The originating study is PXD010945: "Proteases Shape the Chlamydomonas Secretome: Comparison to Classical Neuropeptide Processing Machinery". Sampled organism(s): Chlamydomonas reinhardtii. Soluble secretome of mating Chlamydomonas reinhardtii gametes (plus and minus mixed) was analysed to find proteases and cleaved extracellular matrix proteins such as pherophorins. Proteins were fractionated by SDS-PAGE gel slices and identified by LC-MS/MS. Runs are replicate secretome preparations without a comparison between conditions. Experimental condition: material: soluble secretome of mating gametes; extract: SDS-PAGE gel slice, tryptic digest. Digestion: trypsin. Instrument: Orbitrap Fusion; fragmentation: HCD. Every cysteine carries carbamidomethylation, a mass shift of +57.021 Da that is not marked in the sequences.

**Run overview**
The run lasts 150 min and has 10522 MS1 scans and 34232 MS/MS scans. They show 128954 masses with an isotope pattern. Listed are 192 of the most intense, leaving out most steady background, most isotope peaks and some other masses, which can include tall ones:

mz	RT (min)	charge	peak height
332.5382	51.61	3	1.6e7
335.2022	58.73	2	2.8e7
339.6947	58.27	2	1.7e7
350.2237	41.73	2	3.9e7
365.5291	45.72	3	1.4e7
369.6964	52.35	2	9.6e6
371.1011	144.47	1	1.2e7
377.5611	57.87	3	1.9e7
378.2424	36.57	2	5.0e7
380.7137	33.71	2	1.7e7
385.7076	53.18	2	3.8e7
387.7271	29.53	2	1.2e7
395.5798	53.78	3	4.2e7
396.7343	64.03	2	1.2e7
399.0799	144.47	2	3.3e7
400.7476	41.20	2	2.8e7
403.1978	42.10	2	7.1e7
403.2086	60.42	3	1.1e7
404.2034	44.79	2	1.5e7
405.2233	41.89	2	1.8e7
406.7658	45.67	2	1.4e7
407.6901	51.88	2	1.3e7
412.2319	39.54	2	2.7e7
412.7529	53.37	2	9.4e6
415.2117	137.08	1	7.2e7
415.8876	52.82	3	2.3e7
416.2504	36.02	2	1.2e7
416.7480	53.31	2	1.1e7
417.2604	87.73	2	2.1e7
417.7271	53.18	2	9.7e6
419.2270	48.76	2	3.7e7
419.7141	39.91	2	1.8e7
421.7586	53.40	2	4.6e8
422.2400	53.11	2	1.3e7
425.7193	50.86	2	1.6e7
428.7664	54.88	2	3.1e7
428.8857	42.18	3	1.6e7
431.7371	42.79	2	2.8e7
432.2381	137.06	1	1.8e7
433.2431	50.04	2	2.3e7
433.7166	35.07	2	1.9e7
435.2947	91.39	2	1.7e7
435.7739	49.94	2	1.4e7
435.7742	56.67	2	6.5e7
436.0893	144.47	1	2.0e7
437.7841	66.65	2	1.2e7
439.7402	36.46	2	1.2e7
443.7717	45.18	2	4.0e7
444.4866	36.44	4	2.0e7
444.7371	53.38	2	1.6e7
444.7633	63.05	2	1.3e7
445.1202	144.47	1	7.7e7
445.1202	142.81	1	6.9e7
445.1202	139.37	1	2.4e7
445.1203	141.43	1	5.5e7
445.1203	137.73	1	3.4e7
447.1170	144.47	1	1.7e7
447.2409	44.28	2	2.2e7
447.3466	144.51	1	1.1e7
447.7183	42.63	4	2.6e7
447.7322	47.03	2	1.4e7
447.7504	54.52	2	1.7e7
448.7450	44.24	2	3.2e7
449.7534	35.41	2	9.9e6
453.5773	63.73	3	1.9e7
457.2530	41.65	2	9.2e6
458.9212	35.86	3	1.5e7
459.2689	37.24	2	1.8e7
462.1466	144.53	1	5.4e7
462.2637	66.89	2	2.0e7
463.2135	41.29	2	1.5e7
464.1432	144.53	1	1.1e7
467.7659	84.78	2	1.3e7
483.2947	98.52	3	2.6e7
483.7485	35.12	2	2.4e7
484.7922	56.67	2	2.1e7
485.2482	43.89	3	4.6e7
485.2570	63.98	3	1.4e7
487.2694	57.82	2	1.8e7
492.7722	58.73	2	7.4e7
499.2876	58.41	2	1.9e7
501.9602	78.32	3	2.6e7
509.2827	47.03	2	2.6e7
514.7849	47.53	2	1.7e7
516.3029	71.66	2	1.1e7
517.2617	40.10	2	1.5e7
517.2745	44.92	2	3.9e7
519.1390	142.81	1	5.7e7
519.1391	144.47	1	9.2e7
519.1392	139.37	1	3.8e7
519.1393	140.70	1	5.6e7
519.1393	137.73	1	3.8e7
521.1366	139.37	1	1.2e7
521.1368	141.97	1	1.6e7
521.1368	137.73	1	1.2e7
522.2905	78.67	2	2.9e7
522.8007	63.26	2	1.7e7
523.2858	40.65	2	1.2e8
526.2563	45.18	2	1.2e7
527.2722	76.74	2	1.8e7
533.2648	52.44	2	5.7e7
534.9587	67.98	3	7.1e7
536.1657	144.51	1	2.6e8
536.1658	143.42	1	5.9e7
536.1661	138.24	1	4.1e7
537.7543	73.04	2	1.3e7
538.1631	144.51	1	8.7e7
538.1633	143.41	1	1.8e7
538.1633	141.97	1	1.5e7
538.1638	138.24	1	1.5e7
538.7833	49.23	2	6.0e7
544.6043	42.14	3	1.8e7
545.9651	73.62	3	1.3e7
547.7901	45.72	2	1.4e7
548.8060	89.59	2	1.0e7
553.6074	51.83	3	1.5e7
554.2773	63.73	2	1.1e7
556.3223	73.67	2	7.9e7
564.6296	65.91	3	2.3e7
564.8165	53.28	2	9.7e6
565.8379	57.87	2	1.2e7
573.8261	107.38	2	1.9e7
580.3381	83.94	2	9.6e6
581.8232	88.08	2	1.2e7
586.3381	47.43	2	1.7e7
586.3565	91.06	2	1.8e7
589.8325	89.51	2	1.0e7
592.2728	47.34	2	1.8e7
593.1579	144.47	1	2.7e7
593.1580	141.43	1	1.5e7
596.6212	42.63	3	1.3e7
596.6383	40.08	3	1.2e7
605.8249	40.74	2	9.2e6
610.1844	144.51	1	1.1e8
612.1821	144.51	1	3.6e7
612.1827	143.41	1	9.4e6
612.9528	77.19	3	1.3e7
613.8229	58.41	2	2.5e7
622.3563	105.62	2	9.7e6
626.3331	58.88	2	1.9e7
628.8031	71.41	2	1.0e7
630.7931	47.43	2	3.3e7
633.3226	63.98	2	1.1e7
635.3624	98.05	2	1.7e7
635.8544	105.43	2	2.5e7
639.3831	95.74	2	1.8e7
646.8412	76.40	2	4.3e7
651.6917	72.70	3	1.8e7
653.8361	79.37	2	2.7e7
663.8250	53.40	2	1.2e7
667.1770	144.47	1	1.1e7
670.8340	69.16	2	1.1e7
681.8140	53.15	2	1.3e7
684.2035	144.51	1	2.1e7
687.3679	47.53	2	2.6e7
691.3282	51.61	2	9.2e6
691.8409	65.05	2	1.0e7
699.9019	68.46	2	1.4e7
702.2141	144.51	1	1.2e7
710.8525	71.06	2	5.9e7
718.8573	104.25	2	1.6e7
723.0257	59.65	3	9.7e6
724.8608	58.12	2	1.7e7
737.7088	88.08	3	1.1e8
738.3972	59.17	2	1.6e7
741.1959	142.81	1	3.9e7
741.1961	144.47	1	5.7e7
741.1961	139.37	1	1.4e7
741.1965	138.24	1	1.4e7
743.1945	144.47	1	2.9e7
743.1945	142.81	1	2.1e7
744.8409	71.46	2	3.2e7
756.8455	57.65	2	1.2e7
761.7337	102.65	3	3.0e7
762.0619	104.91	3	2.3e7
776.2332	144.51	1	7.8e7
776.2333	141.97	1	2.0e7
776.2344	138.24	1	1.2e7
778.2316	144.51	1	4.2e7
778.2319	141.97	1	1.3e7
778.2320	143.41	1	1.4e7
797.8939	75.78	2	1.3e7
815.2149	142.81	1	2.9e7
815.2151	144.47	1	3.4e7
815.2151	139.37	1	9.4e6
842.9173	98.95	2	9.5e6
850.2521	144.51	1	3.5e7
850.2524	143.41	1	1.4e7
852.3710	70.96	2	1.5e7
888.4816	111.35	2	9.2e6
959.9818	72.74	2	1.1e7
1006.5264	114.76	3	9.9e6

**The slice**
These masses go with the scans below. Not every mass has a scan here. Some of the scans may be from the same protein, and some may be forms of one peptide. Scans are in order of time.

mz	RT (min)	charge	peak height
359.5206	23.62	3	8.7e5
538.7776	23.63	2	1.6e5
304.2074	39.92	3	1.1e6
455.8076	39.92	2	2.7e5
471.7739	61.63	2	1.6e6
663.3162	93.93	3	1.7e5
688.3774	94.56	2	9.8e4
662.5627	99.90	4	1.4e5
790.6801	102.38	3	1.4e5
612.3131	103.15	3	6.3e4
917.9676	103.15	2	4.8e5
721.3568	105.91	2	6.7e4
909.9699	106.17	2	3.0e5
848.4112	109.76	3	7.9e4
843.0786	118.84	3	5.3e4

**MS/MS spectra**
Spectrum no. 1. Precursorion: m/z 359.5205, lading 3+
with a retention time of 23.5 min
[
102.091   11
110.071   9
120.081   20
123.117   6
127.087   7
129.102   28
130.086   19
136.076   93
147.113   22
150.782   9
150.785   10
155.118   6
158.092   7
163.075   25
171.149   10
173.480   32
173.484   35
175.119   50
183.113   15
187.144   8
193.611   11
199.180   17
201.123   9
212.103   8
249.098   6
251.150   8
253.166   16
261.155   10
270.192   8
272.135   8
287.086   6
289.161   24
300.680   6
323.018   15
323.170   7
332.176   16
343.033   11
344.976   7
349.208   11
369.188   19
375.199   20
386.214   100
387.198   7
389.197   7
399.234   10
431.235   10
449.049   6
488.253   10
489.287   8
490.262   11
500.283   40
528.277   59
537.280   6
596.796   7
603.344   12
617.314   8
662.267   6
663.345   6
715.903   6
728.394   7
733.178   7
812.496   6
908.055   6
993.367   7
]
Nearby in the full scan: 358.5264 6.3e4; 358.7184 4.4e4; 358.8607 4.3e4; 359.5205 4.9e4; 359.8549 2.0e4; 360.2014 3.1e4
Plausible peptides:
1) LREEYPNR | high, 99%
Source protein: dihydropyrimidine dehydrogenase (NADP(+)) (CHLRE_13g578750v5, A0A2K3D064)
Fragment ions: 127.087 = b2-17^2, 136.076 = imm(Y), 158.092 = y1-17, 175.119 = y1, 193.611 = y3^2, 212.103 = internal-PN, 253.166 = b2-17, 270.192 = b2, 272.135 = y2-17, 289.161 = y2, 369.188 = y3-17, 386.214 = y3, 399.234 = b3, 500.283 = a4, 528.277 = b4

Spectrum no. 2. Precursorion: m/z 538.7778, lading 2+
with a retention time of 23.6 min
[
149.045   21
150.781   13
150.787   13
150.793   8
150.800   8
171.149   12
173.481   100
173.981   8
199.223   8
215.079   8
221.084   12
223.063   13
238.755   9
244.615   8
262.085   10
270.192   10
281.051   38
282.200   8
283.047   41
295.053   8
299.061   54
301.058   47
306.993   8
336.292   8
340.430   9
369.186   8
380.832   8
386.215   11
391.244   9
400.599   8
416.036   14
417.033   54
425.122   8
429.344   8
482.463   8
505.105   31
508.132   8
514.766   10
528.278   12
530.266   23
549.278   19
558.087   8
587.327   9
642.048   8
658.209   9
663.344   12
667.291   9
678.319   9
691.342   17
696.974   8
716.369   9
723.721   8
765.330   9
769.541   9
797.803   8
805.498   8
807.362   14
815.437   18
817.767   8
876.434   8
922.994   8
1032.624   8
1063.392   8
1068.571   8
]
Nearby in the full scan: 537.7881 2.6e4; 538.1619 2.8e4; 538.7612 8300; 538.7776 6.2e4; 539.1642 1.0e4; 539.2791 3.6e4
The same neutral mass as scan 1, at another charge and at about the same time. Shared peaks include scan 1's b2, b4 and y3.
Plausible peptides:
1) LREEYPNR | fairly high, 90%
Source protein: dihydropyrimidine dehydrogenase (NADP(+)) (CHLRE_13g578750v5, A0A2K3D064)
Fragment ions: 270.192 = b2, 369.186 = y3-17, 386.215 = y3, 528.278 = b4, 530.266 = parent-17^2, 549.278 = y4, 663.344 = a5, 678.319 = y5, 691.342 = b5, 807.362 = y6

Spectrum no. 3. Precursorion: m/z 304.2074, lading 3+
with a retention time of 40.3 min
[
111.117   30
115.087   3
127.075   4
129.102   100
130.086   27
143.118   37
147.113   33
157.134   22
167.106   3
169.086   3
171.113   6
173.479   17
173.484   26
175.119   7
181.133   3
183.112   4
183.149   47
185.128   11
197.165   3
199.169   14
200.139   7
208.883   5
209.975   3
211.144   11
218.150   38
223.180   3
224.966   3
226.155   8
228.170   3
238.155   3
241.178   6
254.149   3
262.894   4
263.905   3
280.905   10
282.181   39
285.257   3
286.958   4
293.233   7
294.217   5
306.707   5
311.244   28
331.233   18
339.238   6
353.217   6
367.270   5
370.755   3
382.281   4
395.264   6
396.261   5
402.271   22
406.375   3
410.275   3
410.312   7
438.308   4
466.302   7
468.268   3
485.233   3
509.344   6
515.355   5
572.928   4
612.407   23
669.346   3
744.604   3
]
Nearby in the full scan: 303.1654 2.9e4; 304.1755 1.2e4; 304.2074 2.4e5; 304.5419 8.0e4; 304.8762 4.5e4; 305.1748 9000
Plausible peptides:
1) AVKPIALAK | high, 99%
Source protein: dihydropyrimidine dehydrogenase (NADP(+)) (CHLRE_13g578750v5, A0A2K3D064)
Fragment ions: 129.102 = y1-18, 130.086 = y1-17, 143.118 = a2, 147.113 = y1, 171.113 = b2, 200.139 = y2-18, 218.150 = y2, 282.181 = b3-17, 306.707 = y6^2, 331.233 = y3, 339.238 = internal-KPI, 370.755 = y7^2, 395.264 = internal-PIAL, 396.261 = b4, 402.271 = y4, 410.275 = internal-KPIA, 438.308 = internal-VKPI, 466.302 = internal-PIALA, 509.344 = b5, 515.355 = y5, 612.407 = y6

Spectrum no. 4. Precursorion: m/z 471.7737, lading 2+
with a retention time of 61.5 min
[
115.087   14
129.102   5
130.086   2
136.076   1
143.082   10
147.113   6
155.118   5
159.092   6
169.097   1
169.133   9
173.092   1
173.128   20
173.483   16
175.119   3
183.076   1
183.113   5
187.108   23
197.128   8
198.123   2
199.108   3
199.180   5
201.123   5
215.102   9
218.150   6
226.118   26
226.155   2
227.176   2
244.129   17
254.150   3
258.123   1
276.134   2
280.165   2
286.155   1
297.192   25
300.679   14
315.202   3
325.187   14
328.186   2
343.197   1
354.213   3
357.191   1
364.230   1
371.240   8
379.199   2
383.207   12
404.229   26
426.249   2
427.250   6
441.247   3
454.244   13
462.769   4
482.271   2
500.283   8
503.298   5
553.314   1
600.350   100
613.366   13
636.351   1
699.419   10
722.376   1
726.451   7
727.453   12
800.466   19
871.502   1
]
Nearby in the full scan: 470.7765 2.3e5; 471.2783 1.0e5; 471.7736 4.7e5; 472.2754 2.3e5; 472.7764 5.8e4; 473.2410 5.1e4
Plausible peptides:
1) AATVPVWAK | high, 99%
Source protein: dihydropyrimidine dehydrogenase (NADP(+)) (CHLRE_13g578750v5, A0A2K3D064)
Fragment ions: 115.087 = a2, 129.102 = y1-18, 130.086 = y1-17, 143.082 = b2, 147.113 = y1, 159.092 = imm(W), 169.133 = internal-VP-28, 173.092 = internal-AT, 197.128 = internal-VP, 201.123 = y2-17, 218.150 = y2, 226.118 = b3-18, 244.129 = b3, 258.123 = internal-WA, 286.155 = internal-VW, 300.679 = y5^2, 315.202 = a4, 325.187 = b4-18, 343.197 = b4, 357.191 = internal-VWA, 383.207 = internal-PVW, 404.229 = y3, 427.250 = y8-18^2, 454.244 = internal-PVWA, 462.769 = parent-18^2, 503.298 = y4, 600.350 = y5, 699.419 = y6, 800.466 = y7, 871.502 = y8
Probable second peptide in the scan: DVIIEPVR [z=2] - 175.119 = y1, 215.102 = b2, 328.186 = b3, 371.240 = y3, 500.283 = y4, 613.366 = y5, 726.451 = y6

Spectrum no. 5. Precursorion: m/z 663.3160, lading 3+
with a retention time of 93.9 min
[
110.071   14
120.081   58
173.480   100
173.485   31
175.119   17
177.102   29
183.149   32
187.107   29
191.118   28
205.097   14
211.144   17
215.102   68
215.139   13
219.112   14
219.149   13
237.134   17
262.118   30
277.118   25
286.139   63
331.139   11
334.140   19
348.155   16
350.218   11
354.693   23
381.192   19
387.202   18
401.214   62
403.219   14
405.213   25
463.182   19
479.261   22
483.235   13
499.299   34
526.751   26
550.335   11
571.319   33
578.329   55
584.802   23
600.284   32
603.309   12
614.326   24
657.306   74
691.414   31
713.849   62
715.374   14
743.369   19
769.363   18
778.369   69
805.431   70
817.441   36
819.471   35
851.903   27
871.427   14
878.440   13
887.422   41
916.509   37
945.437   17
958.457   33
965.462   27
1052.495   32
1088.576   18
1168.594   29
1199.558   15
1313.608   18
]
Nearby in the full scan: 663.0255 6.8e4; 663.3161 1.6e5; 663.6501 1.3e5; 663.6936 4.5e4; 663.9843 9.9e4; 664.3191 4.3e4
Plausible peptides:
1) VDAFEINFSCPHGLPER | high, 99%
Source protein: dihydropyrimidine dehydrogenase (NADP(+)) (CHLRE_13g578750v5, A0A2K3D064)
Fragment ions: 110.071 = imm(H), 120.081 = imm(F), 175.119 = y1, 183.149 = internal-LP-28, 187.107 = a2, 191.118 = internal-AF-28, 211.144 = internal-LP, 215.102 = b2, 219.112 = internal-AF, 277.118 = internal-FE, 286.139 = b3, 334.140 = internal-DAF, 348.155 = internal-AFE, 354.693 = y6^2, 401.214 = y3, 403.219 = y7^2, 463.182 = internal-DAFE, 483.235 = y8^2, 526.751 = y9^2, 571.319 = y5, 600.284 = y10^2, 657.306 = y11^2, 713.849 = y12^2, 769.363 = y13-18^2, 778.369 = y13^2, 805.431 = y7, 851.903 = y14^2, 887.422 = y15^2, 965.462 = y8, 1052.495 = y9, 1199.558 = y10, 1313.608 = y11
Probable second peptide in the scan: GFGFVTLEANAAK [z=2] - 205.097 = b2, 262.118 = b3, 603.309 = y6, 817.441 = y8, 916.509 = y9

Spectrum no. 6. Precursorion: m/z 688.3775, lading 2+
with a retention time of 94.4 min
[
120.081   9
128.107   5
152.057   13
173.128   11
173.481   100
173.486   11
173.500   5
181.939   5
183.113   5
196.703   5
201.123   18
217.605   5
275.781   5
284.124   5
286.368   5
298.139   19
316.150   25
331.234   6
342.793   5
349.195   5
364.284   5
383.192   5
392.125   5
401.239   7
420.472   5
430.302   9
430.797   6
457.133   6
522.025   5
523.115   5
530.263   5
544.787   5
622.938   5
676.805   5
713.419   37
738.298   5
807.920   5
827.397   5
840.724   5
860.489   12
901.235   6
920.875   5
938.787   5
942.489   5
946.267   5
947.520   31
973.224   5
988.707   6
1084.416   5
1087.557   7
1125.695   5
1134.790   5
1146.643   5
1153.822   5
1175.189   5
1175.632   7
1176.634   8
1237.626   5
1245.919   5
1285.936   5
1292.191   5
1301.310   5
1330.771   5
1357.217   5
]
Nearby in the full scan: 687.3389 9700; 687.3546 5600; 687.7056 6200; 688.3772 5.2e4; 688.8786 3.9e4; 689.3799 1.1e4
Plausible peptides:
1) VTDISFPADVALK | high, 99%
Source protein: dihydropyrimidine dehydrogenase (NADP(+)) (CHLRE_13g578750v5, A0A2K3D064)
Fragment ions: 120.081 = imm(F), 173.128 = a2, 183.113 = b2-18, 201.123 = b2, 284.124 = internal-PAD, 298.139 = b3-18, 316.150 = b3, 331.234 = y3, 383.192 = internal-PADV, 430.302 = y4, 713.419 = y7, 860.489 = y8, 947.520 = y9, 1175.632 = y11, 1176.634 = y11+i

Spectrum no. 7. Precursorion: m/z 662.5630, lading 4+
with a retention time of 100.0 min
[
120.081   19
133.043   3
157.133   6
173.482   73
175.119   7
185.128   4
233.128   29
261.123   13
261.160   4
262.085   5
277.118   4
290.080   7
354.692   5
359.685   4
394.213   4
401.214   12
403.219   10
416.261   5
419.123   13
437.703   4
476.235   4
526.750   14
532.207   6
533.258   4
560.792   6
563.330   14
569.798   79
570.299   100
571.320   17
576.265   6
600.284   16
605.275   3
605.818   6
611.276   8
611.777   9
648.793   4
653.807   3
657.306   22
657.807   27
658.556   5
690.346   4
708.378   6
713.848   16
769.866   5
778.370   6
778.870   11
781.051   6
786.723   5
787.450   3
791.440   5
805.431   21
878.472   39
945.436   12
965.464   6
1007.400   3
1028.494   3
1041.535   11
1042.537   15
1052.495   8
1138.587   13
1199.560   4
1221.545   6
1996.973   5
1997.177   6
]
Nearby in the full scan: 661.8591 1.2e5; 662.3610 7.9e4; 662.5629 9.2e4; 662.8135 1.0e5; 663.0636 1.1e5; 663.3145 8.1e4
Compared with scan 5, the neutral mass is about 659.30 Da heavier. Shared peaks include scan 5's y8, y9, y9^2, y10, y10^2, y11^2, y12^2 and y13^2. Shifted by that mass: that scan's b3 to 945.436 (b8 here).
Plausible peptides:
1) CEEIKVDAFEINFSCPHGLPER | high, 99%
Source protein: dihydropyrimidine dehydrogenase (NADP(+)) (CHLRE_13g578750v5, A0A2K3D064)
Fragment ions: 120.081 = imm(F), 133.043 = a1, 175.119 = y1, 262.085 = a2, 290.080 = b2, 354.692 = y6^2, 394.213 = y7-18^2, 401.214 = y3, 403.219 = y7^2, 419.123 = b3, 437.703 = b7^2, 476.235 = y12^3, 526.750 = y9^2, 532.207 = b4, 571.320 = y5, 600.284 = y10^2, 611.276 = b10^2, 611.777 = b10^2+i, 648.793 = y11-17^2, 657.306 = y11^2, 657.807 = y11^2+i, 708.378 = y6, 713.848 = y12^2, 778.370 = y13^2, 778.870 = y13^2+i, 786.723 = y20^3, 805.431 = y7, 945.436 = b8, 965.464 = y8, 1052.495 = y9, 1199.560 = y10, 1221.545 = b10

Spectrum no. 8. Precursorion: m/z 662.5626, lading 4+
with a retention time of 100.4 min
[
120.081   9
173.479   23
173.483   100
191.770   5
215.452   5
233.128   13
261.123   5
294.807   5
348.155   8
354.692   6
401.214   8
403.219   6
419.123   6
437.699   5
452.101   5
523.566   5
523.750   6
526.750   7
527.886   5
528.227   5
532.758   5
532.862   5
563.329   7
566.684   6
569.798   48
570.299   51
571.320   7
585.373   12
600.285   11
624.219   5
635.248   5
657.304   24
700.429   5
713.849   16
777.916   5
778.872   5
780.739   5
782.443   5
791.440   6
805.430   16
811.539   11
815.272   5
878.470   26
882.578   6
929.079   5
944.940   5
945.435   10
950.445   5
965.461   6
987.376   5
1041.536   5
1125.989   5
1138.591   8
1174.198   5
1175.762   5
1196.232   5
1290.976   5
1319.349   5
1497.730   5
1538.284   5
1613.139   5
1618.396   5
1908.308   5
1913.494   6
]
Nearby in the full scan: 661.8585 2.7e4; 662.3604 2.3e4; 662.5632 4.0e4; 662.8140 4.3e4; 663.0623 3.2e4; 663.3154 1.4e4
The same precursor as scan 7 and at about the same time. Recurring here: scan 7's y6^2, y7, y7^2, y8, y9^2, y10^2, y11^2 and y12^2.
Plausible peptides:
1) CEEIKVDAFEINFSCPHGLPER | high, 99%
Source protein: dihydropyrimidine dehydrogenase (NADP(+)) (CHLRE_13g578750v5, A0A2K3D064)
Fragment ions: 120.081 = imm(F), 348.155 = internal-AFE, 354.692 = y6^2, 401.214 = y3, 403.219 = y7^2, 419.123 = b3, 437.699 = b7^2, 526.750 = y9^2, 571.320 = y5, 600.285 = y10^2, 657.304 = y11^2, 713.849 = y12^2, 805.430 = y7, 944.940 = y16^2, 945.435 = b8, 965.461 = y8

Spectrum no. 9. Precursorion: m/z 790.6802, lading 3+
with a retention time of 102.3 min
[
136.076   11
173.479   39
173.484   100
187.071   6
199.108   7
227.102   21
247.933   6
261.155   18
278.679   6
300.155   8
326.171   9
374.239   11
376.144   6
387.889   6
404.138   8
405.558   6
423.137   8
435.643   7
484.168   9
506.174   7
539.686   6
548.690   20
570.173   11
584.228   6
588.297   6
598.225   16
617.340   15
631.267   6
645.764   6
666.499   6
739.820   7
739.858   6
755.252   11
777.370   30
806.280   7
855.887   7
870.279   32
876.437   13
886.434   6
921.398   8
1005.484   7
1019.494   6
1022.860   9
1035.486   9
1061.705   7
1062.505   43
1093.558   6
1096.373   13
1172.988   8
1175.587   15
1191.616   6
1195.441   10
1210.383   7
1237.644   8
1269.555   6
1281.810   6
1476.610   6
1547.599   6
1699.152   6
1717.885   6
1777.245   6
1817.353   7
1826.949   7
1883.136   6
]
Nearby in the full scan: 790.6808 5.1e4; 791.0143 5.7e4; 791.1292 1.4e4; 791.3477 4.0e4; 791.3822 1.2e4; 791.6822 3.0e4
Plausible peptides:
1) M[Dioxidation]GMAM[Oxidation]GQDPEVLGEVCGWINK | low, 55%
2) MGM[Dioxidation]AM[Oxidation]GQDPEVLGEVCGWINK | very low, 30%
3) none of these | very low, 15%
Source protein: dihydropyrimidine dehydrogenase (NADP(+)) (CHLRE_13g578750v5, A0A2K3D064)
Fragment ions (first sequence): 261.155 = y2, 300.155 = internal-LGE, 326.171 = internal-PEV, 374.239 = y3, 404.138 = internal-CGW, 423.137 = b4, 506.174 = b5-64, 570.173 = b5, 588.297 = y10^2, 617.340 = y5, 755.252 = b7, 777.370 = y6, 806.280 = b8-64, 870.279 = b8, 876.437 = y7, 1005.484 = y8, 1062.505 = y9, 1096.373 = b10, 1175.587 = y10, 1195.441 = b11

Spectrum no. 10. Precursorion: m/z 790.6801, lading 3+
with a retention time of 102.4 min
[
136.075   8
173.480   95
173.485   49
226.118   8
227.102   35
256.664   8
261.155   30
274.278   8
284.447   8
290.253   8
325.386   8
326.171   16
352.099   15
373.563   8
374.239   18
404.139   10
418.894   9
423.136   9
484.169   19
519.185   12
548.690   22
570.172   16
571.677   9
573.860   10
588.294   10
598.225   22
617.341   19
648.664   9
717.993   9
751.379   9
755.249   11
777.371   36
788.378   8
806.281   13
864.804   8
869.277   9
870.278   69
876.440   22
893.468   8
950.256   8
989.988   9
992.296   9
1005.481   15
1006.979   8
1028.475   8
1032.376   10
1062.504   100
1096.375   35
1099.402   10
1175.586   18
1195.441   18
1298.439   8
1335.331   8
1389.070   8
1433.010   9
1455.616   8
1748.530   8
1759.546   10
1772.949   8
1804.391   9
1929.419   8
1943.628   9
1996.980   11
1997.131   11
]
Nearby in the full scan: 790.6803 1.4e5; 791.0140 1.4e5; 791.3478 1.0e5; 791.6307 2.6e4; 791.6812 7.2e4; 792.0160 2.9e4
Plausible peptides:
1) M[Dioxidation]GMAM[Oxidation]GQDPEVLGEVCGWINK | low, 60%
2) MGM[Dioxidation]AM[Oxidation]GQDPEVLGEVCGWINK | very low, 30%
Source protein: dihydropyrimidine dehydrogenase (NADP(+)) (CHLRE_13g578750v5, A0A2K3D064)
Fragment ions (first sequence): 227.102 = internal-PE, 261.155 = y2, 326.171 = internal-PEV, 352.099 = b3, 374.239 = y3, 404.139 = internal-CGW, 423.136 = b4, 570.172 = b5, 588.294 = y10^2, 617.341 = y5, 755.249 = b7, 777.371 = y6, 806.281 = b8-64, 870.278 = b8, 876.440 = y7, 1005.481 = y8, 1032.376 = b10-64, 1062.504 = y9, 1096.375 = b10, 1175.586 = y10, 1195.441 = b11

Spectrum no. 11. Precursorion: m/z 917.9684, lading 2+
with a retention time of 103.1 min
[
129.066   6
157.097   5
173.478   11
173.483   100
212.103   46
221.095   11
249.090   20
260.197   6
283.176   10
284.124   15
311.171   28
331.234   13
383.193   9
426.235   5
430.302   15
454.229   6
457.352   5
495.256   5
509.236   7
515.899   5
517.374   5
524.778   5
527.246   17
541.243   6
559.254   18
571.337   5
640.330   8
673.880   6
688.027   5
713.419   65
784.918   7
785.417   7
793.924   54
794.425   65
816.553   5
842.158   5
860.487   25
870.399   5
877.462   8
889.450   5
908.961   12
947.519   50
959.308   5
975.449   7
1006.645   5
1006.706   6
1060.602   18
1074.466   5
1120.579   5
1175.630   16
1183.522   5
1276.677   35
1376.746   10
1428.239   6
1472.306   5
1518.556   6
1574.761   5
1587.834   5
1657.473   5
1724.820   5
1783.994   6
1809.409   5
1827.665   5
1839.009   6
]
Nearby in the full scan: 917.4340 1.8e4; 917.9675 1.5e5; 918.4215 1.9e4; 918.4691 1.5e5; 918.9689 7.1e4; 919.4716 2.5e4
Against scan 6, this peptide measures about 459.18 Da heavier. The peaks in common include scan 6's y3, y4, y7, y8, y9 and y11.
Plausible peptides:
1) M[Oxidation]TPNVTDISFPADVALK | high, 99%
Source protein: dihydropyrimidine dehydrogenase (NADP(+)) (CHLRE_13g578750v5, A0A2K3D064)
Fragment ions: 212.103 = internal-PN, 221.095 = a2, 249.090 = b2, 260.197 = y2, 284.124 = internal-PAD, 311.171 = internal-PNV, 331.234 = y3, 383.193 = internal-PADV, 430.302 = y4, 454.229 = internal-PADVA, 495.256 = b5-64, 527.246 = internal-PNVTD, 541.243 = b5-18, 559.254 = b5, 640.330 = internal-PNVTDI, 713.419 = y7, 784.918 = y15-18^2, 785.417 = y15-17^2, 793.924 = y15^2, 794.425 = y15^2+i, 860.487 = y8, 870.399 = b8-18, 908.961 = parent-18^2, 947.519 = y9, 975.449 = b9, 1060.602 = y10, 1175.630 = y11, 1276.677 = y12

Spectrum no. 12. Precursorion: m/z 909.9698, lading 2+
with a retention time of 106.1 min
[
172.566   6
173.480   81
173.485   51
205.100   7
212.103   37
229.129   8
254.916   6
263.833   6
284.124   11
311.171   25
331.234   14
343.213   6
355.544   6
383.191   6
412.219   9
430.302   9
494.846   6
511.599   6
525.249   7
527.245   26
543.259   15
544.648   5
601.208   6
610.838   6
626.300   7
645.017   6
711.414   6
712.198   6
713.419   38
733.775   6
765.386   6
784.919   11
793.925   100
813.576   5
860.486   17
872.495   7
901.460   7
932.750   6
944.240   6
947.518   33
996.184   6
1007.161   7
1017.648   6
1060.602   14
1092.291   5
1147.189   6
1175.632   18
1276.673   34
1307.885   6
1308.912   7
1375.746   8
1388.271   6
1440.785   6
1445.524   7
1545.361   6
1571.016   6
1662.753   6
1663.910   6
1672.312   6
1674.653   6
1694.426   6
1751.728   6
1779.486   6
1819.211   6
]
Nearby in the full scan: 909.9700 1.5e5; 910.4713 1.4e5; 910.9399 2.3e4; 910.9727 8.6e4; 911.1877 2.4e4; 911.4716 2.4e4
Relative to scan 11, the neutral mass is about 16.00 Da lighter. Shared peaks include scan 11's y4, y7, y8, y9, y10, y11, y12 and y15^2. Moved by the same mass: that scan's b5 to 543.259.
Plausible peptides:
1) MTPNVTDISFPADVALK | high, 99%
Source protein: dihydropyrimidine dehydrogenase (NADP(+)) (CHLRE_13g578750v5, A0A2K3D064)
Fragment ions: 205.100 = a2, 212.103 = internal-PN, 284.124 = internal-PAD, 311.171 = internal-PNV, 331.234 = y3, 383.191 = internal-PADV, 412.219 = internal-TPNV, 430.302 = y4, 525.249 = b5-18, 527.245 = internal-PNVTD, 543.259 = b5, 626.300 = b6-18, 713.419 = y7, 784.919 = y15-18^2, 793.925 = y15^2, 860.486 = y8, 901.460 = parent-17^2, 947.518 = y9, 1060.602 = y10, 1175.632 = y11, 1276.673 = y12, 1375.746 = y13

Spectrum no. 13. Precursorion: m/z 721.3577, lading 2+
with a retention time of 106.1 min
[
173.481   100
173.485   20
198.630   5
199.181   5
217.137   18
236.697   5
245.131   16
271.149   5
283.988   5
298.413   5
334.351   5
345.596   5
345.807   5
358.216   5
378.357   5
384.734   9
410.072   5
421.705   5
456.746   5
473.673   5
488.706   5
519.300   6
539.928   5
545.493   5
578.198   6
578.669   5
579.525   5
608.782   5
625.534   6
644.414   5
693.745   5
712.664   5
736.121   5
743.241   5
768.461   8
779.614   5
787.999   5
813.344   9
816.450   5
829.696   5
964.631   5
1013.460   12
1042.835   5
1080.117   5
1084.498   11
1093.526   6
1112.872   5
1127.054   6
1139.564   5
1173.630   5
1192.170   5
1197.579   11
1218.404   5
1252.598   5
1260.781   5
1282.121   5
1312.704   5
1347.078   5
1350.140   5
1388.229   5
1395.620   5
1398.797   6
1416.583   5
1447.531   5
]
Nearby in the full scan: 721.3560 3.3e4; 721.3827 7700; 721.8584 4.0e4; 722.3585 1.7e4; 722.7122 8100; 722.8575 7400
Plausible peptides:
1) MLIASIMEEYNK | fairly high, 90%
Source protein: dihydropyrimidine dehydrogenase (NADP(+)) (CHLRE_13g578750v5, A0A2K3D064)
Fragment ions: 217.137 = a2, 245.131 = b2, 358.216 = b3, 813.344 = y6, 1013.460 = y8, 1084.498 = y9, 1197.579 = y10

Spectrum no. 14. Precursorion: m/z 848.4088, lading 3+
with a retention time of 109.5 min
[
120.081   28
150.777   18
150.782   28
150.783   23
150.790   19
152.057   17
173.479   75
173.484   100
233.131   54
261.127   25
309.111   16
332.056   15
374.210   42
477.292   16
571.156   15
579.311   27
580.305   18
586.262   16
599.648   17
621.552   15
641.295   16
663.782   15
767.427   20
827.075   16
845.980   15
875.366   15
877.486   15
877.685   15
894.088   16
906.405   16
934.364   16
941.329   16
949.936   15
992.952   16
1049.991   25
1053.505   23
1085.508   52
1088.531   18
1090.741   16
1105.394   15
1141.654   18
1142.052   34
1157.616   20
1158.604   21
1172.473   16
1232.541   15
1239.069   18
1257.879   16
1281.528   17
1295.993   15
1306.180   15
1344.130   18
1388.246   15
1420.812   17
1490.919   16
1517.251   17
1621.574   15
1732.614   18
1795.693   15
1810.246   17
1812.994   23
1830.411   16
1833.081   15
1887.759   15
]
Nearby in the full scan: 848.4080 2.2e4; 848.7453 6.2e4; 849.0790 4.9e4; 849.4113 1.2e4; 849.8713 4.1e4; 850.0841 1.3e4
Plausible peptides:
1) M[Oxidation]LIASIM[Oxidation]EEYNKDAWEEIIGR | fairly high, 90%
Source protein: dihydropyrimidine dehydrogenase (NADP(+)) (CHLRE_13g578750v5, A0A2K3D064)
Fragment ions: 233.131 = a2, 261.127 = b2, 374.210 = b3, 827.075 = parent-64^3, 949.936 = y15^2, 1049.991 = y17^2, 1053.505 = y18-64^2, 1085.508 = y18^2, 1088.531 = y9, 1142.052 = y19^2

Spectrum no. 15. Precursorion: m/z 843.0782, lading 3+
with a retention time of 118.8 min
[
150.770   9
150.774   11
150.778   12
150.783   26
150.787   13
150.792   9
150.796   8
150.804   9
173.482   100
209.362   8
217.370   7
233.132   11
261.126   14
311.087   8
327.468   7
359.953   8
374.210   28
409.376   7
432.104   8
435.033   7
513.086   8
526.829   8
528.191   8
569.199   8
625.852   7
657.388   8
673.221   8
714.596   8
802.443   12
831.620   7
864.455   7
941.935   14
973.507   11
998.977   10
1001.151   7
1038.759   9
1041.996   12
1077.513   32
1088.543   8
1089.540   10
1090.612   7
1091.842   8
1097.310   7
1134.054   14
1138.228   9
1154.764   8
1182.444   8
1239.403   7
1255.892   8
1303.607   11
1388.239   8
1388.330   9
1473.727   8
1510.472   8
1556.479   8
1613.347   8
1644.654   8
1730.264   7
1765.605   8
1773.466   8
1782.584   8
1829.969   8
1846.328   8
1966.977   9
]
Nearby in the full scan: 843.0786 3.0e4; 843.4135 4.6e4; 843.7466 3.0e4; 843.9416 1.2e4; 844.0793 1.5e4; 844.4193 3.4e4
Against scan 14, the neutral mass is about 15.99 Da lighter. Recurring here: scan 14's b2, b3 and y9. Moved by the same mass, divided by the ion's charge: that scan's y15^2 to 941.935, y17^2 to 1041.996, y18^2 to 1077.513, y19^2 to 1134.054.
Plausible peptides:
1) M[Oxidation]LIASIMEEYNKDAWEEIIGR | fairly high, 90%
Source protein: dihydropyrimidine dehydrogenase (NADP(+)) (CHLRE_13g578750v5, A0A2K3D064)
Fragment ions: 233.132 = a2, 261.126 = b2, 374.210 = b3, 941.935 = y15^2, 973.507 = y8, 1041.996 = y17^2, 1077.513 = y18^2, 1088.543 = y9, 1089.540 = y9+i, 1134.054 = y19^2

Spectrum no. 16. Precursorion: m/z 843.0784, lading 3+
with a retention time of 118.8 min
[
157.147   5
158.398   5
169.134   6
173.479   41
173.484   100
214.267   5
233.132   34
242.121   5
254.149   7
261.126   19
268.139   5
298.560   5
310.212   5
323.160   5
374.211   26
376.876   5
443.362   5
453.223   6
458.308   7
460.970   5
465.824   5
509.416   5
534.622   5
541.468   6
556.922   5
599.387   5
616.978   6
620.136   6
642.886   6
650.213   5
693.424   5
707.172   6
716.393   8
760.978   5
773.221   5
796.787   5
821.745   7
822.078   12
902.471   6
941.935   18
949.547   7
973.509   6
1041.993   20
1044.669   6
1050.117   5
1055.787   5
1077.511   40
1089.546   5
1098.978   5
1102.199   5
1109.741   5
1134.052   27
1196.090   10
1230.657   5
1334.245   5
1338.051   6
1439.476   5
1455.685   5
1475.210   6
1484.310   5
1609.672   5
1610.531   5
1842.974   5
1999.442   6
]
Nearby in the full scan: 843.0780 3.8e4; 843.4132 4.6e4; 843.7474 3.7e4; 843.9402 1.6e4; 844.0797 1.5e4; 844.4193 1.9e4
The same precursor as scan 15 and at about the same time. Shared peaks include scan 15's b2, b3, y8, y15^2, y17^2, y18^2 and y19^2.
Plausible peptides:
1) M[Oxidation]LIASIMEEYNKDAWEEIIGR | fairly high, 90%
Source protein: dihydropyrimidine dehydrogenase (NADP(+)) (CHLRE_13g578750v5, A0A2K3D064)
Fragment ions: 233.132 = a2, 261.126 = b2, 310.212 = b3-64, 374.211 = b3, 458.308 = y4, 716.393 = y6, 821.745 = parent-64^3, 822.078 = parent-64^3+i, 902.471 = y7, 941.935 = y15^2, 973.509 = y8, 1041.993 = y17^2, 1077.511 = y18^2, 1134.052 = y19^2

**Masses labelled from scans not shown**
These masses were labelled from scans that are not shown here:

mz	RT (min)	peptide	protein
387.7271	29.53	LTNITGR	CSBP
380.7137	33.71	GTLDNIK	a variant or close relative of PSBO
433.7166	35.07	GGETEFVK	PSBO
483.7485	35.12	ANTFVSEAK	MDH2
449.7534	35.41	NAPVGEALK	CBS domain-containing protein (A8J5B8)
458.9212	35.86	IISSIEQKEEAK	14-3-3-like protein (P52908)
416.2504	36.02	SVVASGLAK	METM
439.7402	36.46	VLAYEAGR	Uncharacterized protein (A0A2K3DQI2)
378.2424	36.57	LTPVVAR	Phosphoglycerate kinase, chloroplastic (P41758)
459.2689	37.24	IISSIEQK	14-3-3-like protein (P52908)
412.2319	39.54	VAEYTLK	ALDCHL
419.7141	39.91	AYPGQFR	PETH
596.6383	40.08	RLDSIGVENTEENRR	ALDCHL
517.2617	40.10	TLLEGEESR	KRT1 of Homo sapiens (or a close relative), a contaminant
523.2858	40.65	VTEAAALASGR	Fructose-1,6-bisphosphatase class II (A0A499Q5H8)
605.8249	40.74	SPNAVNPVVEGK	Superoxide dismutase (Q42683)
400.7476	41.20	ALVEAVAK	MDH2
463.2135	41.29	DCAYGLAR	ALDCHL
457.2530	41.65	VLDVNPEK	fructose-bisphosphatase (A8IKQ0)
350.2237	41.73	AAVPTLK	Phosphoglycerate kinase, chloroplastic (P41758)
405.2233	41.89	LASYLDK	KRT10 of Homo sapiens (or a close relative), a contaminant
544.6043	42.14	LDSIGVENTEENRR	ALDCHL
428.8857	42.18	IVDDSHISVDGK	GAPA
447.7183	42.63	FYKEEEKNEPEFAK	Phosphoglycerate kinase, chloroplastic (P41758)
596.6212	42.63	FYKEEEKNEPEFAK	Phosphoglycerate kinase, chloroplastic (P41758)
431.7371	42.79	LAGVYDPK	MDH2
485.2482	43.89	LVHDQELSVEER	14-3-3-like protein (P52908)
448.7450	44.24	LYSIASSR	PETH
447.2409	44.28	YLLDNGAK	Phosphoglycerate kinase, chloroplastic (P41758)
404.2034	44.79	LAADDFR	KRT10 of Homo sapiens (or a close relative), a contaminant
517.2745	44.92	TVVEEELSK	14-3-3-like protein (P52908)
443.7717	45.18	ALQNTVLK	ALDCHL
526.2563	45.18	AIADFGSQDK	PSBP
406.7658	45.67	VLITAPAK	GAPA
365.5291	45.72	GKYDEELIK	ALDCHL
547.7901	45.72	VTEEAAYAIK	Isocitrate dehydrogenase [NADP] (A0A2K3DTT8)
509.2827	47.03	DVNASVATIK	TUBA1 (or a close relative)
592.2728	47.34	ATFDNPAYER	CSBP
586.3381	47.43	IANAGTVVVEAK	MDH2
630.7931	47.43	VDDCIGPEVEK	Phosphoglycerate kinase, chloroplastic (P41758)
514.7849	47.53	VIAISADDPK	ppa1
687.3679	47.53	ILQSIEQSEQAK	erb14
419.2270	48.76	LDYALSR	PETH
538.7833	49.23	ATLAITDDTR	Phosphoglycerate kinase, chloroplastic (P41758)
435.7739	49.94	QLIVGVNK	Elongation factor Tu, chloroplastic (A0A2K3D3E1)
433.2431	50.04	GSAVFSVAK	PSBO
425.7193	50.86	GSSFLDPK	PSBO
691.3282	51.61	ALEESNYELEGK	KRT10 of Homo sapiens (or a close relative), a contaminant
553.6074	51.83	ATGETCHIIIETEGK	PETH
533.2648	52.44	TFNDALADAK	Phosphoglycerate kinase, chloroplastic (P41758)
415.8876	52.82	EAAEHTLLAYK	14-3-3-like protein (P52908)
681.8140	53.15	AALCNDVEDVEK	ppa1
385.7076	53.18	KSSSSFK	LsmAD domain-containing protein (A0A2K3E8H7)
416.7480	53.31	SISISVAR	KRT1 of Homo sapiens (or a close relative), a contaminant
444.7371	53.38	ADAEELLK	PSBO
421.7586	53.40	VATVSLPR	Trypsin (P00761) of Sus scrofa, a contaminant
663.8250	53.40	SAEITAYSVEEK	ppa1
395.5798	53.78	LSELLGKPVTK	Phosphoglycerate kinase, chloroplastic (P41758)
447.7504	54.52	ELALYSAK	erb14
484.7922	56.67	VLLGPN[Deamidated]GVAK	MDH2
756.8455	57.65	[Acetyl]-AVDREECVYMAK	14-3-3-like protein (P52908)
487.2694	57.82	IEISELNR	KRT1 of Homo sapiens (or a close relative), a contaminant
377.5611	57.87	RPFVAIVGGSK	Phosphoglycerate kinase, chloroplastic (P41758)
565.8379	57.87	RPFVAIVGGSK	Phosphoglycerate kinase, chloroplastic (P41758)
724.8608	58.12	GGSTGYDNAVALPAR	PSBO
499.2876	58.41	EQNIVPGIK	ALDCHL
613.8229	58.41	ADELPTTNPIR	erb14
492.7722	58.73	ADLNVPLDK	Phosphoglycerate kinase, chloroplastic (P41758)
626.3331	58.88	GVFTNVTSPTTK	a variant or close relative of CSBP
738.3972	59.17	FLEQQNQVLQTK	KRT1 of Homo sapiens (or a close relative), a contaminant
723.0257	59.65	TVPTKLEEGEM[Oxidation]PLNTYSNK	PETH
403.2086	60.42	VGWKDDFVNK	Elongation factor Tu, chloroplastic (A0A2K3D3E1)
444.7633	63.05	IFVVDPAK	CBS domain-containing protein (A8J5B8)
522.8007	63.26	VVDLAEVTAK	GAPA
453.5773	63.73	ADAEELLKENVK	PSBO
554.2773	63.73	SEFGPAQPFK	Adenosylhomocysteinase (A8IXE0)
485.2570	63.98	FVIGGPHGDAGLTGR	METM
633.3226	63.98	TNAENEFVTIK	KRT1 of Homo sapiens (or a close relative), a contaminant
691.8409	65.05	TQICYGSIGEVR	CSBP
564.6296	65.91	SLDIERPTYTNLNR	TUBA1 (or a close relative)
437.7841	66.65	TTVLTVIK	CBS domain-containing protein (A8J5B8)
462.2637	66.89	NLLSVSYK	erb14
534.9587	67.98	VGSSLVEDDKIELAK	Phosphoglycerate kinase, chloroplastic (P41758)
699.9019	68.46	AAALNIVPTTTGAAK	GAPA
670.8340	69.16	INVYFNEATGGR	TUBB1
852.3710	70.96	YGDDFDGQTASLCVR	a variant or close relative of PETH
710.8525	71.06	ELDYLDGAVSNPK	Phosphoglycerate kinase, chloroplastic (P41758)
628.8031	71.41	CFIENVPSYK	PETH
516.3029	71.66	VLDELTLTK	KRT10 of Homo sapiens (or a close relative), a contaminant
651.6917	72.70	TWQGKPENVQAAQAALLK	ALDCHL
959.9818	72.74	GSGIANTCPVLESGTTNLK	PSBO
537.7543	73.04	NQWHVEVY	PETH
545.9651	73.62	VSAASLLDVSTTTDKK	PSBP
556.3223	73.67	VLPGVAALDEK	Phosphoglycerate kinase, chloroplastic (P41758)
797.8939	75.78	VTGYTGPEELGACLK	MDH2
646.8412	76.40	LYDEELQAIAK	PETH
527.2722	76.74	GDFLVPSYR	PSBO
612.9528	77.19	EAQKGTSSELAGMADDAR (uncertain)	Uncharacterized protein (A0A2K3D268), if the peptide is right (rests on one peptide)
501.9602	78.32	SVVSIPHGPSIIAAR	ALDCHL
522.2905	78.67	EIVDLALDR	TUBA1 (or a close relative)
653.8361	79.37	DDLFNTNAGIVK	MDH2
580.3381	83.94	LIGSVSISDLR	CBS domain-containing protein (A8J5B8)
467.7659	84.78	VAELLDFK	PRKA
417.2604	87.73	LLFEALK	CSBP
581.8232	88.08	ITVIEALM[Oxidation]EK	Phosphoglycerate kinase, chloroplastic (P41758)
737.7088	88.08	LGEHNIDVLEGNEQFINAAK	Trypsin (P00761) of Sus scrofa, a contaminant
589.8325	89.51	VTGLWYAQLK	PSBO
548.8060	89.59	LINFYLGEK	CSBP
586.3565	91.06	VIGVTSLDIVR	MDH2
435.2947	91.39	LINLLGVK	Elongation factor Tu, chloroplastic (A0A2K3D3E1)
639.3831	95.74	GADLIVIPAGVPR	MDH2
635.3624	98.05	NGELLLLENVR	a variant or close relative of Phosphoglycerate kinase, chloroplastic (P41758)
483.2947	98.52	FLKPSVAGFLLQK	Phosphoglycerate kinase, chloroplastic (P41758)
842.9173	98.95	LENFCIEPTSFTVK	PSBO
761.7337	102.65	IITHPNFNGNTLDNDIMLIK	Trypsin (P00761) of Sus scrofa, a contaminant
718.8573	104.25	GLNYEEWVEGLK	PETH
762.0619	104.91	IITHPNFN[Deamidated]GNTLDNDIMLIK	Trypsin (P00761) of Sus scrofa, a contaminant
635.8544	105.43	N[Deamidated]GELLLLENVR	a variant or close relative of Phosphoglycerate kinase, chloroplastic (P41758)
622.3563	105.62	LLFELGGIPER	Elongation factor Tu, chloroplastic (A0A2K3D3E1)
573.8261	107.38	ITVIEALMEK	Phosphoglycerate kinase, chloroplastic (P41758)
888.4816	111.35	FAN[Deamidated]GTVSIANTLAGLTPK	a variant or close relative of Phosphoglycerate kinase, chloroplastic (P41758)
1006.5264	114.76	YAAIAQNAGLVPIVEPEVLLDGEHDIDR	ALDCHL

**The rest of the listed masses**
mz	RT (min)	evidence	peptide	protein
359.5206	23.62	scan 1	LREEYPNR	dihydropyrimidine dehydrogenase (NADP(+)) (A0A2K3D064)
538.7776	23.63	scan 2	LREEYPNR	dihydropyrimidine dehydrogenase (NADP(+)) (A0A2K3D064)
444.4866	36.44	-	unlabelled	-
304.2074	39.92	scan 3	AVKPIALAK	dihydropyrimidine dehydrogenase (NADP(+)) (A0A2K3D064)
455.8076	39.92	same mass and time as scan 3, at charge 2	AVKPIALAK	dihydropyrimidine dehydrogenase (NADP(+)) (A0A2K3D064)
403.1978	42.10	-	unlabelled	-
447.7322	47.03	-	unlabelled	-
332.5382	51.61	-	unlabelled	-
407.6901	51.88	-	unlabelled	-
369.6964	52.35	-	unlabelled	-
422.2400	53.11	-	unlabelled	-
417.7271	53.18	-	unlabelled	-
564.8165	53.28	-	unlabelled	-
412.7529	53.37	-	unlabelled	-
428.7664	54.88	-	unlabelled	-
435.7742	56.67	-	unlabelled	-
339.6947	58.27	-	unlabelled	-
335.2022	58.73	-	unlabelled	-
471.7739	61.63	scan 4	AATVPVWAK	dihydropyrimidine dehydrogenase (NADP(+)) (A0A2K3D064)
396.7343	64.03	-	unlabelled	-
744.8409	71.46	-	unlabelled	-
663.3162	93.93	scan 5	VDAFEINFSCPHGLPER	dihydropyrimidine dehydrogenase (NADP(+)) (A0A2K3D064)
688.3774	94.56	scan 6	VTDISFPADVALK	dihydropyrimidine dehydrogenase (NADP(+)) (A0A2K3D064)
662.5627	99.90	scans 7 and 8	CEEIKVDAFEINFSCPHGLPER	dihydropyrimidine dehydrogenase (NADP(+)) (A0A2K3D064)
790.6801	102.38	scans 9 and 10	M[Dioxidation]GMAM[Oxidation]GQDPEVLGEVCGWINK (site uncertain)	dihydropyrimidine dehydrogenase (NADP(+)) (A0A2K3D064)
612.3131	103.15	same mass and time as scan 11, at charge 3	M[Oxidation]TPNVTDISFPADVALK	dihydropyrimidine dehydrogenase (NADP(+)) (A0A2K3D064)
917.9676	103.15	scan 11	M[Oxidation]TPNVTDISFPADVALK	dihydropyrimidine dehydrogenase (NADP(+)) (A0A2K3D064)
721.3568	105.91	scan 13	MLIASIMEEYNK	dihydropyrimidine dehydrogenase (NADP(+)) (A0A2K3D064)
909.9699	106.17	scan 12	MTPNVTDISFPADVALK	dihydropyrimidine dehydrogenase (NADP(+)) (A0A2K3D064)
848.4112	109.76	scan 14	M[Oxidation]LIASIM[Oxidation]EEYNKDAWEEIIGR	dihydropyrimidine dehydrogenase (NADP(+)) (A0A2K3D064)
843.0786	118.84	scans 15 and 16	M[Oxidation]LIASIMEEYNKDAWEEIIGR	dihydropyrimidine dehydrogenase (NADP(+)) (A0A2K3D064)
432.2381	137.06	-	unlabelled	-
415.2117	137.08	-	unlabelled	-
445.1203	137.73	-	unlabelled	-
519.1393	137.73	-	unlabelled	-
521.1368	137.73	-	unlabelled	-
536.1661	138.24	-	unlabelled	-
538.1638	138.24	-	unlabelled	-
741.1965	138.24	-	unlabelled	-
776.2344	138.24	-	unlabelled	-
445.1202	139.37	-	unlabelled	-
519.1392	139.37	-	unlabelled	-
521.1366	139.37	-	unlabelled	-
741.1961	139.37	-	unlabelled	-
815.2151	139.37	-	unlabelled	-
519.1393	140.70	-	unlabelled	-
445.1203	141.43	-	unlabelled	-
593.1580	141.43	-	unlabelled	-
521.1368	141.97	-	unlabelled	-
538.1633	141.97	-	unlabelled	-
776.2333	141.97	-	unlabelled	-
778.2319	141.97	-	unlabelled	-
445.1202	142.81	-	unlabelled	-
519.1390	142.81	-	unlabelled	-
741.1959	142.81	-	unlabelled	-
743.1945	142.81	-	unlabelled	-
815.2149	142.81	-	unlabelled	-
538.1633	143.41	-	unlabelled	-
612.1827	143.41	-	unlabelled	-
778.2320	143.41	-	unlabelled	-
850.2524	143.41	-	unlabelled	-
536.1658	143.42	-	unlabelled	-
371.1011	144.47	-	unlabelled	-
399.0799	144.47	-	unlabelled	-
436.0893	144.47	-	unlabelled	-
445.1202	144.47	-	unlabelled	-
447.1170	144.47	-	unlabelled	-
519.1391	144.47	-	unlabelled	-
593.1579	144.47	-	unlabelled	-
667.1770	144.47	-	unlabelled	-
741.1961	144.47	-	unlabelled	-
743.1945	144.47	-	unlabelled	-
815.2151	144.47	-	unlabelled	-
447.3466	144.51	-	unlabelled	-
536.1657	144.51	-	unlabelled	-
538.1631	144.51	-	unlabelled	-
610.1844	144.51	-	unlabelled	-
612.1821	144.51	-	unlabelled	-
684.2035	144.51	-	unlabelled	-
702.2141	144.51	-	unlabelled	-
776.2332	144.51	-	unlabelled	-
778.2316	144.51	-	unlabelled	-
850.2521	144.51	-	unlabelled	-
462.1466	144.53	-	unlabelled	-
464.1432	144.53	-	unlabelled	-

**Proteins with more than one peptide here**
- Scans 1, 2, 3, 4, 5, 6, 7, 8, 9, 10, 11, 12, 13, 14, 15 and 16: 10 peptides of dihydropyrimidine dehydrogenase (NADP(+)) (CHLRE_13g578750v5, A0A2K3D064). These scans cover residues 152-202, 204-250 and 292-300 of its 431 residues.